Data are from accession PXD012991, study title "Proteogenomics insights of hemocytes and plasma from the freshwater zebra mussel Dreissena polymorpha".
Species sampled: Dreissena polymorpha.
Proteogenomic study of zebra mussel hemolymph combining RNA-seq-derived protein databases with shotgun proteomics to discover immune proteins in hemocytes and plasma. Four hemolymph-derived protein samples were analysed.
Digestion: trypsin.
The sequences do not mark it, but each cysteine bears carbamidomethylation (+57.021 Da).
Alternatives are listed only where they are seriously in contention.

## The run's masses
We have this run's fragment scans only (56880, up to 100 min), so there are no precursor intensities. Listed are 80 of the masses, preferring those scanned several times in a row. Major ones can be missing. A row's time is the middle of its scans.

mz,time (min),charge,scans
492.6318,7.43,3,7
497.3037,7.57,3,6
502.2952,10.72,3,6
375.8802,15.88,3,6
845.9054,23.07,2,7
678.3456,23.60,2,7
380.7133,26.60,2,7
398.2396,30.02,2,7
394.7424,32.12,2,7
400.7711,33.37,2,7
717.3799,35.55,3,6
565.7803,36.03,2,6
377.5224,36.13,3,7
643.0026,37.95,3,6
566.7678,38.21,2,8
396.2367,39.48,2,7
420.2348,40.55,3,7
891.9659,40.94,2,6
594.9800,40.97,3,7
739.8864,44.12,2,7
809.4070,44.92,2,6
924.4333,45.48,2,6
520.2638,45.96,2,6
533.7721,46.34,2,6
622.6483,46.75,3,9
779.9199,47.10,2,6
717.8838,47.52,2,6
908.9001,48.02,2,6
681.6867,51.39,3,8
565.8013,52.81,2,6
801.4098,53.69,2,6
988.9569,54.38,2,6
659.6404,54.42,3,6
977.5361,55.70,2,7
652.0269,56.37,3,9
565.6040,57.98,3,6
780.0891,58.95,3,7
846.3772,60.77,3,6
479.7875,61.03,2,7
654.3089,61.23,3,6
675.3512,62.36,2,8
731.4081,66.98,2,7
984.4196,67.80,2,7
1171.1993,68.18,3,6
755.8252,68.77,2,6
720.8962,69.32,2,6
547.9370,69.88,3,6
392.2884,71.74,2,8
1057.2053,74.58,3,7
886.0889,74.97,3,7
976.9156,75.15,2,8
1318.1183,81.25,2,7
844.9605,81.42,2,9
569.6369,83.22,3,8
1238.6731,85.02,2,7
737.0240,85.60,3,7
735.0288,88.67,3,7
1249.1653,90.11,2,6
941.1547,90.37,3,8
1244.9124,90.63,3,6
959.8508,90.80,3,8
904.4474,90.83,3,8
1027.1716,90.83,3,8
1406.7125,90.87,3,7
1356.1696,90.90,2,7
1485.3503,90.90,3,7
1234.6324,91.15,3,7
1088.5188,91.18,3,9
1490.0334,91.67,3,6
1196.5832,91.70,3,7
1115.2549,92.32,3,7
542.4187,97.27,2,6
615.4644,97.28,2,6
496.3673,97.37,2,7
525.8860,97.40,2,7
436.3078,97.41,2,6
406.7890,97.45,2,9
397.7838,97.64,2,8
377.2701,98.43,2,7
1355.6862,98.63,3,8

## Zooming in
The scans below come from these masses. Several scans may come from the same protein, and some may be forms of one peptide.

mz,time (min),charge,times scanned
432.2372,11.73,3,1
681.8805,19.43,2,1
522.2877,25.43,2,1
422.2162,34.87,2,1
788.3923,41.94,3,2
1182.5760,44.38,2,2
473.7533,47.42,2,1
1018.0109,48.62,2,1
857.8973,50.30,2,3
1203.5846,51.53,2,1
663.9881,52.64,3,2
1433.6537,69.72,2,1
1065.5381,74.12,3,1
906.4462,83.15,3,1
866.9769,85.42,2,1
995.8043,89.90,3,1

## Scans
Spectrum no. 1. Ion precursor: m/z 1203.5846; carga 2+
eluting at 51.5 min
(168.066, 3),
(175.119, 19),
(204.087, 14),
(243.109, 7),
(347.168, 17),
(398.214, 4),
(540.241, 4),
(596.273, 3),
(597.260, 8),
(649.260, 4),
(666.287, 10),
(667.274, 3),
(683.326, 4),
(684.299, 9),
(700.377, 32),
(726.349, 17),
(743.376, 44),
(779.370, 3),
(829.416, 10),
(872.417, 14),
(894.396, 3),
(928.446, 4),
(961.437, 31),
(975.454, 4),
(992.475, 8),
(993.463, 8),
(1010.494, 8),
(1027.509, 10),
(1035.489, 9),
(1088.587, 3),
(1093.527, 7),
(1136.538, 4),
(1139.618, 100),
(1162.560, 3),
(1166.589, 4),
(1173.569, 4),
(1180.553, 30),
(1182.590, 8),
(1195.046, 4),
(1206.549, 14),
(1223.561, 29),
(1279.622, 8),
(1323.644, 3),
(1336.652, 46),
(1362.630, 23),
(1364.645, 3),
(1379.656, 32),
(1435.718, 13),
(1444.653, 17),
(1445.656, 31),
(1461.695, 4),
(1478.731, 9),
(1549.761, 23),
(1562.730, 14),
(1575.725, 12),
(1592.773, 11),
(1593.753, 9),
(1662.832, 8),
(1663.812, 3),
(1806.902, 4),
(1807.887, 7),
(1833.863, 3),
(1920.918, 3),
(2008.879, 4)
Top hit: ISNQNGSLNVGVSTYEPQK[Carbamyl]GDR, less likely
Explained peaks: 175.119 [y1], 347.168 [y3], 540.241 [b5-NH3], 596.273 [b6-H2O], 597.260 [b6-NH3], 684.299 [b7-NH3], 726.349 [y6-NH3], 743.376 [y6], 872.417 [y7], 928.446 [b9], 1010.494 [b10-NH3], 1027.509 [b10], 1035.489 [y8], 1136.538 [y9], 1166.589 [b12-NH3], 1206.549 [y10-NH3], 1223.561 [y10], 1362.630 [y12-NH3], 1379.656 [y12], 1461.695 [y13-NH3], 1478.731 [y13], 1575.725 [y14-NH3], 1592.773 [y14], 1663.812 [b16]

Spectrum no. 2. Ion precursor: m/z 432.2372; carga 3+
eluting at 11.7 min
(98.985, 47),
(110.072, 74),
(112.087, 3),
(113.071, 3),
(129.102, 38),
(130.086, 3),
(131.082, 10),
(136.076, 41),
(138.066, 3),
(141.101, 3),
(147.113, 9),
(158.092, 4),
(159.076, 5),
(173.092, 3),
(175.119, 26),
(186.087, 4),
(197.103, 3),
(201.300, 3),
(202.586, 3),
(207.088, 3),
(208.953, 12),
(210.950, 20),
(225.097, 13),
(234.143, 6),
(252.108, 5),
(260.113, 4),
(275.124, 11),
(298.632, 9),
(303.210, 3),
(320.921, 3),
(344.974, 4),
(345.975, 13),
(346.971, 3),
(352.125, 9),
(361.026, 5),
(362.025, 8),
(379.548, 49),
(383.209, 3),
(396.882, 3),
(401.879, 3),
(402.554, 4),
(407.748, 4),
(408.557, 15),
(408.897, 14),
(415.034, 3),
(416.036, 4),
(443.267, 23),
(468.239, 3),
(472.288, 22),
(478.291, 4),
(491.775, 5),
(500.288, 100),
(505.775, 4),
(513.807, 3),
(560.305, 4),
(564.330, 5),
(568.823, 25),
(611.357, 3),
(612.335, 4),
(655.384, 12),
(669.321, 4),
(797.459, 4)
Top hit: ASHNASVRPTVR, almost certain
Explained peaks: 110.072 [imm H], 112.087 [imm R-NH3], 131.082 [a2], 158.092 [y1-NH3], 159.076 [b2], 175.119 [y1], 186.087 [internal NA], 197.103 [internal SH-CO], 207.088 [internal SH-H2O], 225.097 [internal SH], 252.108 [internal HN], 379.548 [y10^3], 407.748 [y7^2], 408.557 [y11^3], 443.267 [y8^2], 472.288 [y4], 491.775 [y9-NH3^2], 500.288 [y9^2], 560.305 [y10-NH3^2], 568.823 [y10^2], 611.357 [y5-NH3], 612.335 [y11^2], 797.459 [y7-NH3]

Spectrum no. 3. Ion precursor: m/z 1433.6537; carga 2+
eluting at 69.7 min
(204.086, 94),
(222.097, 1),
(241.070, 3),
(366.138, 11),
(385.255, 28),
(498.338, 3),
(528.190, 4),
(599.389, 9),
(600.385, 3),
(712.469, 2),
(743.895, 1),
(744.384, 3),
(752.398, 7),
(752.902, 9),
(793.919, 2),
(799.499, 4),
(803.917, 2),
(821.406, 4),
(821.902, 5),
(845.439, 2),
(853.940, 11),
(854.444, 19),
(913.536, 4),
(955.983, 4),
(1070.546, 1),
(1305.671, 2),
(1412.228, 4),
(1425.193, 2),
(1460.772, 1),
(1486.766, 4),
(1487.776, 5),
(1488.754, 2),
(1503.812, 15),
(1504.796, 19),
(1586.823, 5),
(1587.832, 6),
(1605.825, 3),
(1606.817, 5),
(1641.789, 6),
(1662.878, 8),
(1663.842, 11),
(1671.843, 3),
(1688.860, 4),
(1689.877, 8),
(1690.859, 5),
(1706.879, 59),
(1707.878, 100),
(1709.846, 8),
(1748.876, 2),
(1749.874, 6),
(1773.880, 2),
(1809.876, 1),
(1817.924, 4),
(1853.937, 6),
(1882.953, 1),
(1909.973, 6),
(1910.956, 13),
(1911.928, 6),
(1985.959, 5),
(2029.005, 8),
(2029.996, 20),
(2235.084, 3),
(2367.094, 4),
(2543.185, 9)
Top hit: TPMFNNSITLPIR carrying about 1363 Da of N-glycan of unsettled composition, highly likely
Explained peaks: 204.086 [oxonium HexNAc], 366.138 [oxonium HexHexNAc], 385.255 [y3], 498.338 [y4], 528.190 [oxonium Hex2HexNAc], 599.389 [y5], 712.469 [y6], 752.398 [Y0^2], 752.902 [Y0^2 M+1], 799.499 [y7], 853.940 [Y1^2], 854.444 [Y1^2 M+1], 913.536 [y8], 1706.879 [Y1], 1707.878 [Y1 M+1]

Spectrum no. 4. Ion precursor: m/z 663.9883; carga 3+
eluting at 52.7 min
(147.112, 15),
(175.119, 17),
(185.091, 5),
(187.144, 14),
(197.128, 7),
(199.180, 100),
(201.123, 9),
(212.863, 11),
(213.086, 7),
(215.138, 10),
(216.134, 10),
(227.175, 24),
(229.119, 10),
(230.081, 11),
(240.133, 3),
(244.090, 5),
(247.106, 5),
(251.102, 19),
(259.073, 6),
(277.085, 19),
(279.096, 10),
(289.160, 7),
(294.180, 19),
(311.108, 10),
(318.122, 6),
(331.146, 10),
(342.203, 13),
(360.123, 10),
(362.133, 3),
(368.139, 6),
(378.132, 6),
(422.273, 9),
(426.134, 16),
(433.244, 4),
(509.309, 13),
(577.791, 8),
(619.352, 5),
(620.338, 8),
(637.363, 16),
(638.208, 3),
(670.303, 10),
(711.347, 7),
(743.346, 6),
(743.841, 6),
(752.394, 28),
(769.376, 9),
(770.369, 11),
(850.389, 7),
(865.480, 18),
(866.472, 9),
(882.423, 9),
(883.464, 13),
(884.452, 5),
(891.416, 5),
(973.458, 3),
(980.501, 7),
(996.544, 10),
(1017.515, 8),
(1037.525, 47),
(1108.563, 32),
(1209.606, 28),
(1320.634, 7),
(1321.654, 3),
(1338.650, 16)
Top hit: LIDYM[Oxidation]ETAGDIDQSKFK, almost certain
Explained peaks: 147.112 [y1], 199.180 [a2], 201.123 [internal ID-CO], 216.134 [internal SK], 227.175 [b2], 229.119 [internal ID], 244.090 [internal DQ], 251.102 [internal DY-CO], 259.073 [internal M[Oxidation]E-H2O], 277.085 [internal M[Oxidation]E], 279.096 [internal DY], 294.180 [y2], 311.108 [internal YM[Oxidation]], 342.203 [b3], 360.123 [internal M[Oxidation]ET-H2O], 378.132 [internal M[Oxidation]ET], 422.273 [y3], 426.134 [internal DYM[Oxidation]], 433.244 [y7^2], 509.309 [y4], 619.352 [y5-H2O], 620.338 [y5-NH3], 637.363 [y5], 711.347 [y13-CH4SO^2], 743.346 [y13^2], 752.394 [y6], 865.480 [y7], 980.501 [y8], 1037.525 [y9], 1108.563 [y10], 1209.606 [y11], 1320.634 [y12-H2O], 1338.650 [y12]

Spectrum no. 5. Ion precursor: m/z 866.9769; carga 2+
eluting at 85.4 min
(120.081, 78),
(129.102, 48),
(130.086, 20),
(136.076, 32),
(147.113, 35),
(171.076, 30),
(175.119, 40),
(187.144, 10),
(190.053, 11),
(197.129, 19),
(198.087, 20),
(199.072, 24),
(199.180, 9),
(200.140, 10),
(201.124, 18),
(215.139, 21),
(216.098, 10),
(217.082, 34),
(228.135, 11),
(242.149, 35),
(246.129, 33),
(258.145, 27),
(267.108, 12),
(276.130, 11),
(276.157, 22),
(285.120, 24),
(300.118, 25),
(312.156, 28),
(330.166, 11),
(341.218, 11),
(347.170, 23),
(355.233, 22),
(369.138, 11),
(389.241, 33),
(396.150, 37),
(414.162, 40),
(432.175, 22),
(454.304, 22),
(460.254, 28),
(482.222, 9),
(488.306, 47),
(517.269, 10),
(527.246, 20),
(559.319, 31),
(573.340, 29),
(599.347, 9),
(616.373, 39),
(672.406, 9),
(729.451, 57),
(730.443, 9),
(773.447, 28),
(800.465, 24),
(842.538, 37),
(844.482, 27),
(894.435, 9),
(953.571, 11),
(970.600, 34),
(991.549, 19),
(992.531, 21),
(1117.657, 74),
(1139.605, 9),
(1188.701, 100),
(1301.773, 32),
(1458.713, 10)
Top hit: GGTSEIAFQIIQVIEK, almost certain
Explained peaks: 120.081 [imm F], 129.102 [y1-H2O], 130.086 [y1-NH3], 147.113 [y1], 198.087 [b3-H2O], 199.072 [internal SE-H2O], 200.140 [internal QV-CO], 216.098 [b3], 217.082 [internal SE], 228.135 [internal QV], 242.149 [internal QI], 258.145 [y2-H2O], 276.157 [y2], 285.120 [b4-H2O], 312.156 [internal SEI-H2O], 330.166 [internal SEI], 341.218 [internal IQV], 347.170 [internal AFQ], 355.233 [internal QII], 389.241 [y3], 414.162 [b5-H2O], 432.175 [b5], 454.304 [internal IIQV], 460.254 [internal IAFQ], 488.306 [y4], 527.246 [b6-H2O], 599.347 [y5-NH3], 616.373 [y5], 729.451 [y6], 842.538 [y7], 953.571 [y8-NH3], 970.600 [y8], 1117.657 [y9], 1188.701 [y10], 1301.773 [y11]

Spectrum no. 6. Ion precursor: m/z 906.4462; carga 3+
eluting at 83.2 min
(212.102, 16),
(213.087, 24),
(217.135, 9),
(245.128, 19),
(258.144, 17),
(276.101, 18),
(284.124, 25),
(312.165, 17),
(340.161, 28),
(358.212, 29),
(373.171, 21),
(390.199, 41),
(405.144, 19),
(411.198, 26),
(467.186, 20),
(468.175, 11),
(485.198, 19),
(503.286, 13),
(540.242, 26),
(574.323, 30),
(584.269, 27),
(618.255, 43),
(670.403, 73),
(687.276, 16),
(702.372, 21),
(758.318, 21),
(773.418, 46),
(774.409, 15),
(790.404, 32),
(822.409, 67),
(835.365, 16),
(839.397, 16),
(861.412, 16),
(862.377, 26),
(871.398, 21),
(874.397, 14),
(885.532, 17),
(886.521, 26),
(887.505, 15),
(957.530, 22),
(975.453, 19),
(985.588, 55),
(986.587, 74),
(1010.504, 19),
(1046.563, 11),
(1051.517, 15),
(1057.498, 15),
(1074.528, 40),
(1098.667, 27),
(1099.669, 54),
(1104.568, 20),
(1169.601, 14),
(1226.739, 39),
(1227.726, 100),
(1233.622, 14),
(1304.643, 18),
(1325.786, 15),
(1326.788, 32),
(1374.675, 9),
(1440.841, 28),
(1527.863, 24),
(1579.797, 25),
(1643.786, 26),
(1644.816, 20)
Top hit: NVM[Oxidation]QEPFLVPGGGAAEM[Oxidation]ALAQALNEK, almost certain
Explained peaks: 212.102 [internal PGG], 258.144 [y2-H2O], 340.161 [internal PGGGA], 358.212 [internal PFL], 373.171 [y3-NH3], 390.199 [y3], 405.144 [internal M[Oxidation]QE], 411.198 [internal PGGGAA], 503.286 [y4], 574.323 [y5], 618.255 [b5], 702.372 [y6], 773.418 [y7], 790.404 [y17-CH4SO^2], 822.409 [y17^2], 862.377 [b7], 957.530 [y9], 975.453 [b8], 1057.498 [b9-NH3], 1074.528 [b9], 1104.568 [y10], 1233.622 [y11], 1304.643 [y12], 1579.797 [y17-CH4SO], 1643.786 [y17]
Another precursor seems to contribute: DPASNVQITTIPWIVR, charge 2, m/z 905.50; its peaks: 213.087 [b2], 284.124 [b3], 485.198 [b5], 584.269 [b6], 670.403 [y5], 985.588 [y8], 1098.667 [y9], 1325.786 [y11]

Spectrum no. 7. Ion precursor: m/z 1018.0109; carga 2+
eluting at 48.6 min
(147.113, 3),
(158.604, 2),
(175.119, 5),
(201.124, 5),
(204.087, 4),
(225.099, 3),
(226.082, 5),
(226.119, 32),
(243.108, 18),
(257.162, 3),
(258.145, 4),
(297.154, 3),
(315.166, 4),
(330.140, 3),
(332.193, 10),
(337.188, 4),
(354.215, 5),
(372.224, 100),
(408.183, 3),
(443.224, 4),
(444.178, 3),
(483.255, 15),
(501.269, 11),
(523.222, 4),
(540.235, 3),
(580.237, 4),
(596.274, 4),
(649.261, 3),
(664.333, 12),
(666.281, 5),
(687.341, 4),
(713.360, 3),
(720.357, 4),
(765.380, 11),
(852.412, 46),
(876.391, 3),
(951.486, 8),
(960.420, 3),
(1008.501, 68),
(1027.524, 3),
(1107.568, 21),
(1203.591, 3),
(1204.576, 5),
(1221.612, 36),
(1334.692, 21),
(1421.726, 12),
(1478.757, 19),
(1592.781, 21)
Top hit: ISNQNGSLNVGVSTYEPQK, almost certain
Explained peaks: 147.113 [y1], 201.124 [b2], 226.119 [internal PQ], 243.108 [internal NQ], 257.162 [y2-H2O], 258.145 [y2-NH3], 297.154 [b3-H2O], 315.166 [b3], 330.140 [internal SNQ], 354.215 [y3-H2O], 372.224 [y3], 443.224 [b4], 483.255 [y4-H2O], 501.269 [y4], 540.235 [b5-NH3], 596.274 [b6-H2O], 664.333 [y5], 765.380 [y6], 852.412 [y7], 951.486 [y8], 1008.501 [y9], 1027.524 [b10], 1107.568 [y10], 1203.591 [y11-H2O], 1204.576 [y11-NH3], 1221.612 [y11], 1334.692 [y12], 1421.726 [y13], 1478.757 [y14], 1592.781 [y15]

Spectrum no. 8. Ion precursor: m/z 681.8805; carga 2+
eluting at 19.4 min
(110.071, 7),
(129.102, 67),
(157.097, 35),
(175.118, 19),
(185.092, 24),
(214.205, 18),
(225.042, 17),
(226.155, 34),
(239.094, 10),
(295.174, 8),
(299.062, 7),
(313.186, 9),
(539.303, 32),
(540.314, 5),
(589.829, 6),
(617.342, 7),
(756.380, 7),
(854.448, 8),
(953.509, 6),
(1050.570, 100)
Top hit: SPKPVVTDHNLR, almost certain
Explained peaks: 110.071 [imm H], 157.097 [a2], 175.118 [y1], 185.092 [b2], 226.155 [internal PK], 295.174 [b3-H2O], 313.186 [b3], 539.303 [y4], 589.829 [y10^2], 854.448 [y7], 953.509 [y8], 1050.570 [y9]

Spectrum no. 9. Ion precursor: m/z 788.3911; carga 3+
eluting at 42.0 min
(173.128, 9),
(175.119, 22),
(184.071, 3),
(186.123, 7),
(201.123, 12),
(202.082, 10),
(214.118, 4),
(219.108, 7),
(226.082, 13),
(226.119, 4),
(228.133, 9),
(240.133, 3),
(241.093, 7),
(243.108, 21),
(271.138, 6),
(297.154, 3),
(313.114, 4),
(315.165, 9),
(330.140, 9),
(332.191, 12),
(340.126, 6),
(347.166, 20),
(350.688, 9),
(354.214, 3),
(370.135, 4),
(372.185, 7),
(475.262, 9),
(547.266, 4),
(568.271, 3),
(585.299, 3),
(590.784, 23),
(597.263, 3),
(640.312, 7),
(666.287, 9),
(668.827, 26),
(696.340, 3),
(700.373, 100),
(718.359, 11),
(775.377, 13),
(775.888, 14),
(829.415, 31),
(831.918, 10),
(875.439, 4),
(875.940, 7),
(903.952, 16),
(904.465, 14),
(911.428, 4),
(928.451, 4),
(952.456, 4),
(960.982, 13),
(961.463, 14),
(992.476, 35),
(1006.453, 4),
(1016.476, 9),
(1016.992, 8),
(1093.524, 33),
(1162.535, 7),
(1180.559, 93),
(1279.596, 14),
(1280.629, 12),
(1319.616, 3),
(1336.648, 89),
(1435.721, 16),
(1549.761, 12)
Against scan 7, the neutral mass is about 328.14 Da heavier. Shared peaks include scan 7's b2 and b3. Shifted by that mass: scan 7's y1 to 475.262 (y4 here), y3 to 700.373 (y6 here), y4 to 829.415 (y7 here), y5 to 992.476 (y8 here), y6 to 1093.524 (y9 here).
Top hit: ISNQNGSLNVGVSTYEPQKGDR, almost certain
Explained peaks: 173.128 [a2], 175.119 [y1], 184.071 [internal SN-H2O], 186.123 [internal KG], 201.123 [b2], 202.082 [internal SN], 214.118 [internal NV], 226.119 [internal PQ], 228.133 [internal LN], 243.108 [internal NQ], 271.138 [internal NVG], 297.154 [b3-H2O], 315.165 [b3], 330.140 [y3-NH3], 347.166 [y3], 350.688 [y6^2], 354.214 [internal PQK], 372.185 [internal NGSL], 475.262 [y4], 547.266 [y9^2], 590.784 [y10^2], 597.263 [b6-NH3], 640.312 [y11^2], 668.827 [y12^2], 700.373 [y6], 718.359 [y13^2], 775.377 [y14^2], 829.415 [y7], 831.918 [y15^2], 875.439 [y16^2], 875.940 [y16^2 M+1], 903.952 [y17^2], 911.428 [b9-NH3], 928.451 [b9], 952.456 [y18-NH3^2], 960.982 [y18^2], 992.476 [y8], 1016.476 [y19-NH3^2], 1093.524 [y9], 1162.535 [y10-H2O], 1180.559 [y10], 1319.616 [y12-NH3], 1336.648 [y12], 1435.721 [y13], 1549.761 [y14]

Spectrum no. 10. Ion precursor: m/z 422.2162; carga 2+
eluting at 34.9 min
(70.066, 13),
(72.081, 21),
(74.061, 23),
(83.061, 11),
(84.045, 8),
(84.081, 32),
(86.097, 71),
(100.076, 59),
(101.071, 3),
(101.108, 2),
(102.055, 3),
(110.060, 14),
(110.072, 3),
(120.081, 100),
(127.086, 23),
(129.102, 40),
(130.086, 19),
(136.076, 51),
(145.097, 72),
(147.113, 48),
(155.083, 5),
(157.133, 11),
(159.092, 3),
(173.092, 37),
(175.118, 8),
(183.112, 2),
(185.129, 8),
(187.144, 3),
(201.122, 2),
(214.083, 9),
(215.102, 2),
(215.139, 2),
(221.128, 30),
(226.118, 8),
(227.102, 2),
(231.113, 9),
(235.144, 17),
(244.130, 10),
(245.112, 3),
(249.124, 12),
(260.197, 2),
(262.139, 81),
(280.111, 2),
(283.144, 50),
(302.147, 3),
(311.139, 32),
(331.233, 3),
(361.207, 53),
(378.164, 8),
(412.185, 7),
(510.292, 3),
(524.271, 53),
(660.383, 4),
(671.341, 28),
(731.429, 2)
Top hit: ATFYVDK, almost certain
Explained peaks: 72.081 [imm V], 74.061 [imm T], 84.081 [imm K-NH3], 101.108 [imm K], 120.081 [imm F], 129.102 [y1-H2O], 130.086 [y1-NH3], 136.076 [imm Y], 145.097 [a2], 147.113 [y1], 155.083 [b2-H2O], 173.092 [b2], 215.102 [internal VD], 221.128 [internal TF-CO], 231.113 [internal TF-H2O], 244.130 [y2-H2O], 245.112 [y2-NH3], 249.124 [internal TF], 262.139 [y2], 283.144 [internal FY-CO], 302.147 [b3-H2O], 311.139 [internal FY], 361.207 [y3], 378.164 [internal YVD], 412.185 [internal TFY], 524.271 [y4], 671.341 [y5]

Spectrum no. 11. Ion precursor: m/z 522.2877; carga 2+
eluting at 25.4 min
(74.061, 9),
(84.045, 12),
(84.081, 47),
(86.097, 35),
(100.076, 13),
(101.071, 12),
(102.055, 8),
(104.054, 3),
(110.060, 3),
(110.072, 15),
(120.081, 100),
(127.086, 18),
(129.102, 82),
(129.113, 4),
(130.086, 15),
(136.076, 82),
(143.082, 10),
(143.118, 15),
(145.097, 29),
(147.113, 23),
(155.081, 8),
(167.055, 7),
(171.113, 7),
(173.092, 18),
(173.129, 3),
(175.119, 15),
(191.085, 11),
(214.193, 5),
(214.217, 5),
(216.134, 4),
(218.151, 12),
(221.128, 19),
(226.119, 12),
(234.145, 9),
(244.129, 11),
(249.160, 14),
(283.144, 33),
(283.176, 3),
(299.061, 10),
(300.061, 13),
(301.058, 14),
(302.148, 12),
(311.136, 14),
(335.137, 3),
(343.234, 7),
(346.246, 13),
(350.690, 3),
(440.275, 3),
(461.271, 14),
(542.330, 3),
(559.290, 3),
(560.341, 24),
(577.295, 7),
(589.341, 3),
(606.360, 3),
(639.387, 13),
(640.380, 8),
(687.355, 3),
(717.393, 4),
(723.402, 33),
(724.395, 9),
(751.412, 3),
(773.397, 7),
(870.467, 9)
Top hit: ATFYVDKAK picked at isotope +1, highly likely
Explained peaks: 74.061 [imm T], 84.081 [imm K-NH3], 120.081 [imm F], 129.102 [y1-H2O], 130.086 [y1-NH3], 136.076 [imm Y], 145.097 [a2], 147.113 [y1], 155.081 [b2-H2O], 173.092 [b2], 216.134 [internal DK-CO], 218.151 [y2], 244.129 [internal DK], 283.144 [internal FY-CO], 302.148 [b3-H2O], 311.136 [internal FY], 346.246 [y3], 461.271 [y4], 542.330 [y5-H2O], 560.341 [y5], 723.402 [y6], 870.467 [y7]

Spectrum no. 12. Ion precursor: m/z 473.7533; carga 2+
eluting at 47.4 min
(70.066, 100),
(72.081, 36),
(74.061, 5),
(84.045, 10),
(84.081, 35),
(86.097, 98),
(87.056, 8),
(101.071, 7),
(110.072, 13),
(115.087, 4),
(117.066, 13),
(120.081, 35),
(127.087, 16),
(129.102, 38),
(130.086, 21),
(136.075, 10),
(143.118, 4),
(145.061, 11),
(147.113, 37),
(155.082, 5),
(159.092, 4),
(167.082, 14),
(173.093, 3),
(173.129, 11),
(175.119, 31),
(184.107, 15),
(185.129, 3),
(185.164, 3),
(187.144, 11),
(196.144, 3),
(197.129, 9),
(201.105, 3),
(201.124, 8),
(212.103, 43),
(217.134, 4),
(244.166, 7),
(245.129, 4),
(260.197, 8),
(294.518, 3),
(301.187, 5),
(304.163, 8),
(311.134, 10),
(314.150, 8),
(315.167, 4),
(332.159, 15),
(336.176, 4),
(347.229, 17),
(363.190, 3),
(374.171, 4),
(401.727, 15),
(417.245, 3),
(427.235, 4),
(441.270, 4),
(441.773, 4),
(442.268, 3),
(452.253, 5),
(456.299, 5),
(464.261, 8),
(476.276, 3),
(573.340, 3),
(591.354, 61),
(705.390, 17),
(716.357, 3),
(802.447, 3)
Top hit: SGPNPFSIK, almost certain
Explained peaks: 70.066 [imm P], 84.081 [imm K-NH3], 86.097 [imm L/I], 87.056 [imm N], 117.066 [a2], 120.081 [imm F], 127.087 [internal GP-CO], 129.102 [y1-H2O], 130.086 [y1-NH3], 145.061 [b2], 147.113 [y1], 155.082 [internal GP], 173.129 [internal SI-CO], 184.107 [internal PN-CO], 201.124 [internal SI], 212.103 [internal PN], 217.134 [internal PF-CO], 245.129 [internal PF], 260.197 [y2], 314.150 [internal PFS-H2O], 332.159 [internal PFS], 347.229 [y3], 401.727 [y7^2], 573.340 [y5-H2O], 591.354 [y5], 705.390 [y6], 802.447 [y7]

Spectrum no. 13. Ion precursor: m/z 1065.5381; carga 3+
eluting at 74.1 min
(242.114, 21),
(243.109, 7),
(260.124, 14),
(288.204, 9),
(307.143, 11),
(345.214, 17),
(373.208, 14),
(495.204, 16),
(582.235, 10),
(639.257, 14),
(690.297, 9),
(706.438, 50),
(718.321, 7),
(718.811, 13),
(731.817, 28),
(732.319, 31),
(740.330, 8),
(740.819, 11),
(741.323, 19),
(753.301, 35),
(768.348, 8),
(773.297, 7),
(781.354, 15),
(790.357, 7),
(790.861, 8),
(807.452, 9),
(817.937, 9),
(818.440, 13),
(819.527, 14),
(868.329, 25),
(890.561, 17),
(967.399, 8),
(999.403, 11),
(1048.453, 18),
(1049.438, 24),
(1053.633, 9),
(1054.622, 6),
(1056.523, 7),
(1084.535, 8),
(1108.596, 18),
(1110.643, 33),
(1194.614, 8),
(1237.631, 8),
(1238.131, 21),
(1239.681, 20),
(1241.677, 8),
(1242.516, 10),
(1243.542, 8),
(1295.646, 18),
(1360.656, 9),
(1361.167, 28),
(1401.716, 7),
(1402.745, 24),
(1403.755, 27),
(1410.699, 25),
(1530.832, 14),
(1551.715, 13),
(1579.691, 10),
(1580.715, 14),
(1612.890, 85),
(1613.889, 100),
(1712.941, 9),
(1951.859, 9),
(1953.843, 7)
Top hit: ISNQN[Deamidated]GSLNVGVSTYEPQKGDRVVFELVSG, less likely
Explained peaks: 1238.131 [y23-H2O^2], 1401.716 [b26-H2O^2], 1410.699 [b26^2], 1530.832 [y14]

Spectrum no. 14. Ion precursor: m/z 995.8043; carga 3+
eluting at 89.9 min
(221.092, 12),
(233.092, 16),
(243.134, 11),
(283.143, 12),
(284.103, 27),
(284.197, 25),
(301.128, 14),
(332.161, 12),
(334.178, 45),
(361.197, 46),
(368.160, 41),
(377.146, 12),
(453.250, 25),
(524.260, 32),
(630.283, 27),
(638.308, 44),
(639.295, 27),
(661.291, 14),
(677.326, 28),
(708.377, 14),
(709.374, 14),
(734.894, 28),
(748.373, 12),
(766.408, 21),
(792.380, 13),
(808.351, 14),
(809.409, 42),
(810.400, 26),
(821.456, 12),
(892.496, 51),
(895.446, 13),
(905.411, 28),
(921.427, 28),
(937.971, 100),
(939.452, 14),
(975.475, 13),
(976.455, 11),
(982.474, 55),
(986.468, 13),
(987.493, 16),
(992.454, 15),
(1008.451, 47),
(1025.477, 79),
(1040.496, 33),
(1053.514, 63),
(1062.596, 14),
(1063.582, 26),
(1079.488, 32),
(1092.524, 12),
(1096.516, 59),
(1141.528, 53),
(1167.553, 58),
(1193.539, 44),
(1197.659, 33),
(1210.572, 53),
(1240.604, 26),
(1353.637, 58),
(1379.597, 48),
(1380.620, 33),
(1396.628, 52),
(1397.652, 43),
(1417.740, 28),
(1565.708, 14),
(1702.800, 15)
Top hit: LGYFVNAFNDVYSVWNASEK[Carbamyl]NYWR, about even
Explained peaks: 221.092 [internal GY], 301.128 [internal WN], 334.178 [b3], 361.197 [y2], 368.160 [internal GYF], 377.146 [internal FND], 524.260 [y3], 638.308 [y4], 677.326 [b6-NH3], 748.373 [b7-NH3], 792.380 [y5-NH3], 809.409 [y5], 895.446 [b8-NH3], 921.427 [y6-NH3], 1008.451 [y7-NH3], 1025.477 [y7], 1079.488 [y8-NH3], 1096.516 [y8], 1141.528 [b10], 1193.539 [y9-NH3], 1210.572 [y9], 1240.604 [b11], 1379.597 [y10-NH3], 1396.628 [y10], 1397.652 [b23-NH3^2], 1565.708 [y12-NH3]

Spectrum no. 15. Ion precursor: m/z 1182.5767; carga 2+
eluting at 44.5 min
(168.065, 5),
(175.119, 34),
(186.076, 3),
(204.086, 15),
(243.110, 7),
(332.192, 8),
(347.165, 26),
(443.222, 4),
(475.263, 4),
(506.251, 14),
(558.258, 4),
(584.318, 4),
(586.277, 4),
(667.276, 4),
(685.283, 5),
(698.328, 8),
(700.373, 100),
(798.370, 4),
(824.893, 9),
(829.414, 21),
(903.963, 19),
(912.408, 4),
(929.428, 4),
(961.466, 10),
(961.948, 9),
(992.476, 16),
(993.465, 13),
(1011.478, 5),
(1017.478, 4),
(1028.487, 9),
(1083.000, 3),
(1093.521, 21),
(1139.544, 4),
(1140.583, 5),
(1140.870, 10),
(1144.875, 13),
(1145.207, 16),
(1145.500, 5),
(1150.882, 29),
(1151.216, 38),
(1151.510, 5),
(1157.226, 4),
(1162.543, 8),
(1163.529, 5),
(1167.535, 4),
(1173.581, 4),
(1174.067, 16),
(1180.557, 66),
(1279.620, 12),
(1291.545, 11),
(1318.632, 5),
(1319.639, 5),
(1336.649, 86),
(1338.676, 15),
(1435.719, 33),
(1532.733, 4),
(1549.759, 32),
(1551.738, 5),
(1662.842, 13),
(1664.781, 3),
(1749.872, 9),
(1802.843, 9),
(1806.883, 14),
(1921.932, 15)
Against scan 9, this peptide measures about 0.99 Da heavier. Shared peaks include scan 9's y7, y8, y9, y10, y12, y13, y14 and y17^2. Moved by the same mass, divided by the ion's charge: scan 9's b9 to 929.428, y18^2 to 961.466.
Top hit: ISNQN[Deamidated]GSLNVGVSTYEPQKGDR, almost certain
Explained peaks: 175.119 [y1], 243.110 [internal NQ], 347.165 [y3], 443.222 [b4], 475.263 [y4], 558.258 [b5], 685.283 [b7-NH3], 700.373 [y6], 798.370 [b8-NH3], 829.414 [y7], 903.963 [y17^2], 912.408 [b9-NH3], 929.428 [b9], 961.466 [y18^2], 992.476 [y8], 1011.478 [b10-NH3], 1028.487 [b10], 1093.521 [y9], 1162.543 [y10-H2O], 1163.529 [y10-NH3], 1173.581 [precursor-H2O^2], 1174.067 [precursor-NH3^2], 1180.557 [y10], 1279.620 [y11], 1318.632 [y12-H2O], 1319.639 [y12-NH3], 1336.649 [y12], 1435.719 [y13], 1532.733 [y14-NH3], 1549.759 [y14], 1662.842 [y15], 1664.781 [b16], 1749.872 [y16], 1806.883 [y17], 1921.932 [y18]

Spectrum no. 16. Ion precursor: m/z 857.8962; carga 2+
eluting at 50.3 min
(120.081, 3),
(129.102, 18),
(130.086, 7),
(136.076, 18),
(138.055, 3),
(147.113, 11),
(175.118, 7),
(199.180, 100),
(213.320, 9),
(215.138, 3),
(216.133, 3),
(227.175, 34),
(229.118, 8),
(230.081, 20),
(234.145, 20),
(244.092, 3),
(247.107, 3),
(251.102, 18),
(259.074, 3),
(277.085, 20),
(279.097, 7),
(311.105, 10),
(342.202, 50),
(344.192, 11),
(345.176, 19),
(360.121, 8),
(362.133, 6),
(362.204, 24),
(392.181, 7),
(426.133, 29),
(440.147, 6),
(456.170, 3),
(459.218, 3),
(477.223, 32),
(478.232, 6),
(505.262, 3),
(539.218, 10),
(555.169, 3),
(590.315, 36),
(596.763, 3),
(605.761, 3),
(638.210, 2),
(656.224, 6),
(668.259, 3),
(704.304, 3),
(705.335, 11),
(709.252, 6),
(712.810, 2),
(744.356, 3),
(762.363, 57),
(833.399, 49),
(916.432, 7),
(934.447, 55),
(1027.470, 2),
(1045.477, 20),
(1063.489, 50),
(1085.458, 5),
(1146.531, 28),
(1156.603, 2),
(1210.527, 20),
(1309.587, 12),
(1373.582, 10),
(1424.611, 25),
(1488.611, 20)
Compared with scan 4, this peptide measures about 275.17 Da lighter. The peaks in common include that scan's b2, b3 and y1. Moved by the same mass: scan 4's y4 to 234.145 (y2 here), y5 to 362.204 (y3 here), y7 to 590.315 (y5 here), y8 to 705.335 (y6 here), y9 to 762.363 (y7 here).
Top hit: LIDYM[Oxidation]ETAGDIDQSK, almost certain
Explained peaks: 129.102 [y1-H2O], 130.086 [y1-NH3], 136.076 [imm Y], 147.113 [y1], 199.180 [a2], 216.133 [y2-H2O], 227.175 [b2], 229.118 [internal ID], 234.145 [y2], 244.092 [internal DQ], 251.102 [internal DY-CO], 259.074 [internal M[Oxidation]E-H2O], 277.085 [internal M[Oxidation]E], 279.097 [internal DY], 311.105 [internal YM[Oxidation]], 342.202 [b3], 344.192 [y3-H2O], 345.176 [y3-NH3], 362.204 [y3], 392.181 [internal IDY], 426.133 [internal DYM[Oxidation]], 440.147 [internal YM[Oxidation]E], 459.218 [y4-H2O], 505.262 [b4], 539.218 [internal IDYM[Oxidation]], 590.315 [y5], 596.763 [y11-H2O^2], 605.761 [y11^2], 705.335 [y6], 744.356 [y7-H2O], 762.363 [y7], 833.399 [y8], 916.432 [y9-H2O], 934.447 [y9], 1045.477 [y10-H2O], 1063.489 [y10], 1146.531 [y11-CH4SO], 1210.527 [y11], 1309.587 [y12-CH4SO], 1373.582 [y12], 1424.611 [y13-CH4SO], 1488.611 [y13]

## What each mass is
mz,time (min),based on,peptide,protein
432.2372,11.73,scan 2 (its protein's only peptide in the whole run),ASHNASVRPTVR,Uncharacterized protein (A0A9D4HCF7) (rests on one peptide)
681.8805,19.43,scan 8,SPKPVVTDHNLR,"All-trans-retinol 13,14-reductase (A0A9D4MVQ0)"
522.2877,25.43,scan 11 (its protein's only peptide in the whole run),ATFYVDKAK picked at isotope +1,Prohibitin (A0A9D4H2W6) (rests on one peptide)
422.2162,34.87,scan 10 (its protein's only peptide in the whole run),ATFYVDK,Prohibitin (A0A9D4H2W6) (rests on one peptide)
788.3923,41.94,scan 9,ISNQNGSLNVGVSTYEPQKGDR,Transcobalamin-like C-terminal domain-containing protein (A0A9D4KVD0)
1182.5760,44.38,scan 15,ISNQN[Deamidated]GSLNVGVSTYEPQKGDR,Transcobalamin-like C-terminal domain-containing protein (A0A9D4KVD0)
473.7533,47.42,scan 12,SGPNPFSIK,"All-trans-retinol 13,14-reductase (A0A9D4MVQ0)"
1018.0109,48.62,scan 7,ISNQNGSLNVGVSTYEPQK,Transcobalamin-like C-terminal domain-containing protein (A0A9D4KVD0)
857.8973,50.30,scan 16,LIDYM[Oxidation]ETAGDIDQSK,Transcobalamin-like C-terminal domain-containing protein (A0A9D4KVD0)
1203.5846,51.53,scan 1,ISNQNGSLNVGVSTYEPQK[Carbamyl]GDR (only a guess),"Transcobalamin-like C-terminal domain-containing protein (A0A9D4KVD0), if the peptide is right"
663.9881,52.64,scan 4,LIDYM[Oxidation]ETAGDIDQSKFK,Transcobalamin-like C-terminal domain-containing protein (A0A9D4KVD0)
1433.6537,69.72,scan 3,TPMFNNSITLPIR plus an N-glycan near 1363 Da; its composition is open,Transcobalamin-like C-terminal domain-containing protein (A0A9D4KVD0)
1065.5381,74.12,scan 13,ISNQN[Deamidated]GSLNVGVSTYEPQKGDRVVFELVSG (only a guess),"Transcobalamin-like C-terminal domain-containing protein (A0A9D4KVD0), if the peptide is right"
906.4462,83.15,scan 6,NVM[Oxidation]QEPFLVPGGGAAEM[Oxidation]ALAQALNEK,T-complex protein 1 subunit gamma (A0A9D4K767)
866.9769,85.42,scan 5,GGTSEIAFQIIQVIEK,"All-trans-retinol 13,14-reductase (A0A9D4MVQ0)"
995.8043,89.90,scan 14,LGYFVNAFNDVYSVWNASEK[Carbamyl]NYWR (only a guess),"Transcobalamin-like C-terminal domain-containing protein (A0A9D4KVD0), if the peptide is right"

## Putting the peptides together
- Scans 3, 4, 7, 9, 15 and 16: 5 peptides of Transcobalamin-like C-terminal domain-containing protein (DPMN_089122, A0A9D4KVD0). These scans cover residues 43-55, 61-77 and 110-131 of its 139 residues. Scans 1, 13 and 14 may belong here too.
- Scans 5, 8 and 12: 3 peptides of All-trans-retinol 13,14-reductase (DPMN_007008, A0A9D4MVQ0). These scans cover residues 7-15, 19-30 and 275-290 of its 697 residues.
- Scans 10 and 11: 2 peptides of Prohibitin (DPMN_130406, A0A9D4H2W6). These scans cover residues 20-28 of its 67 residues.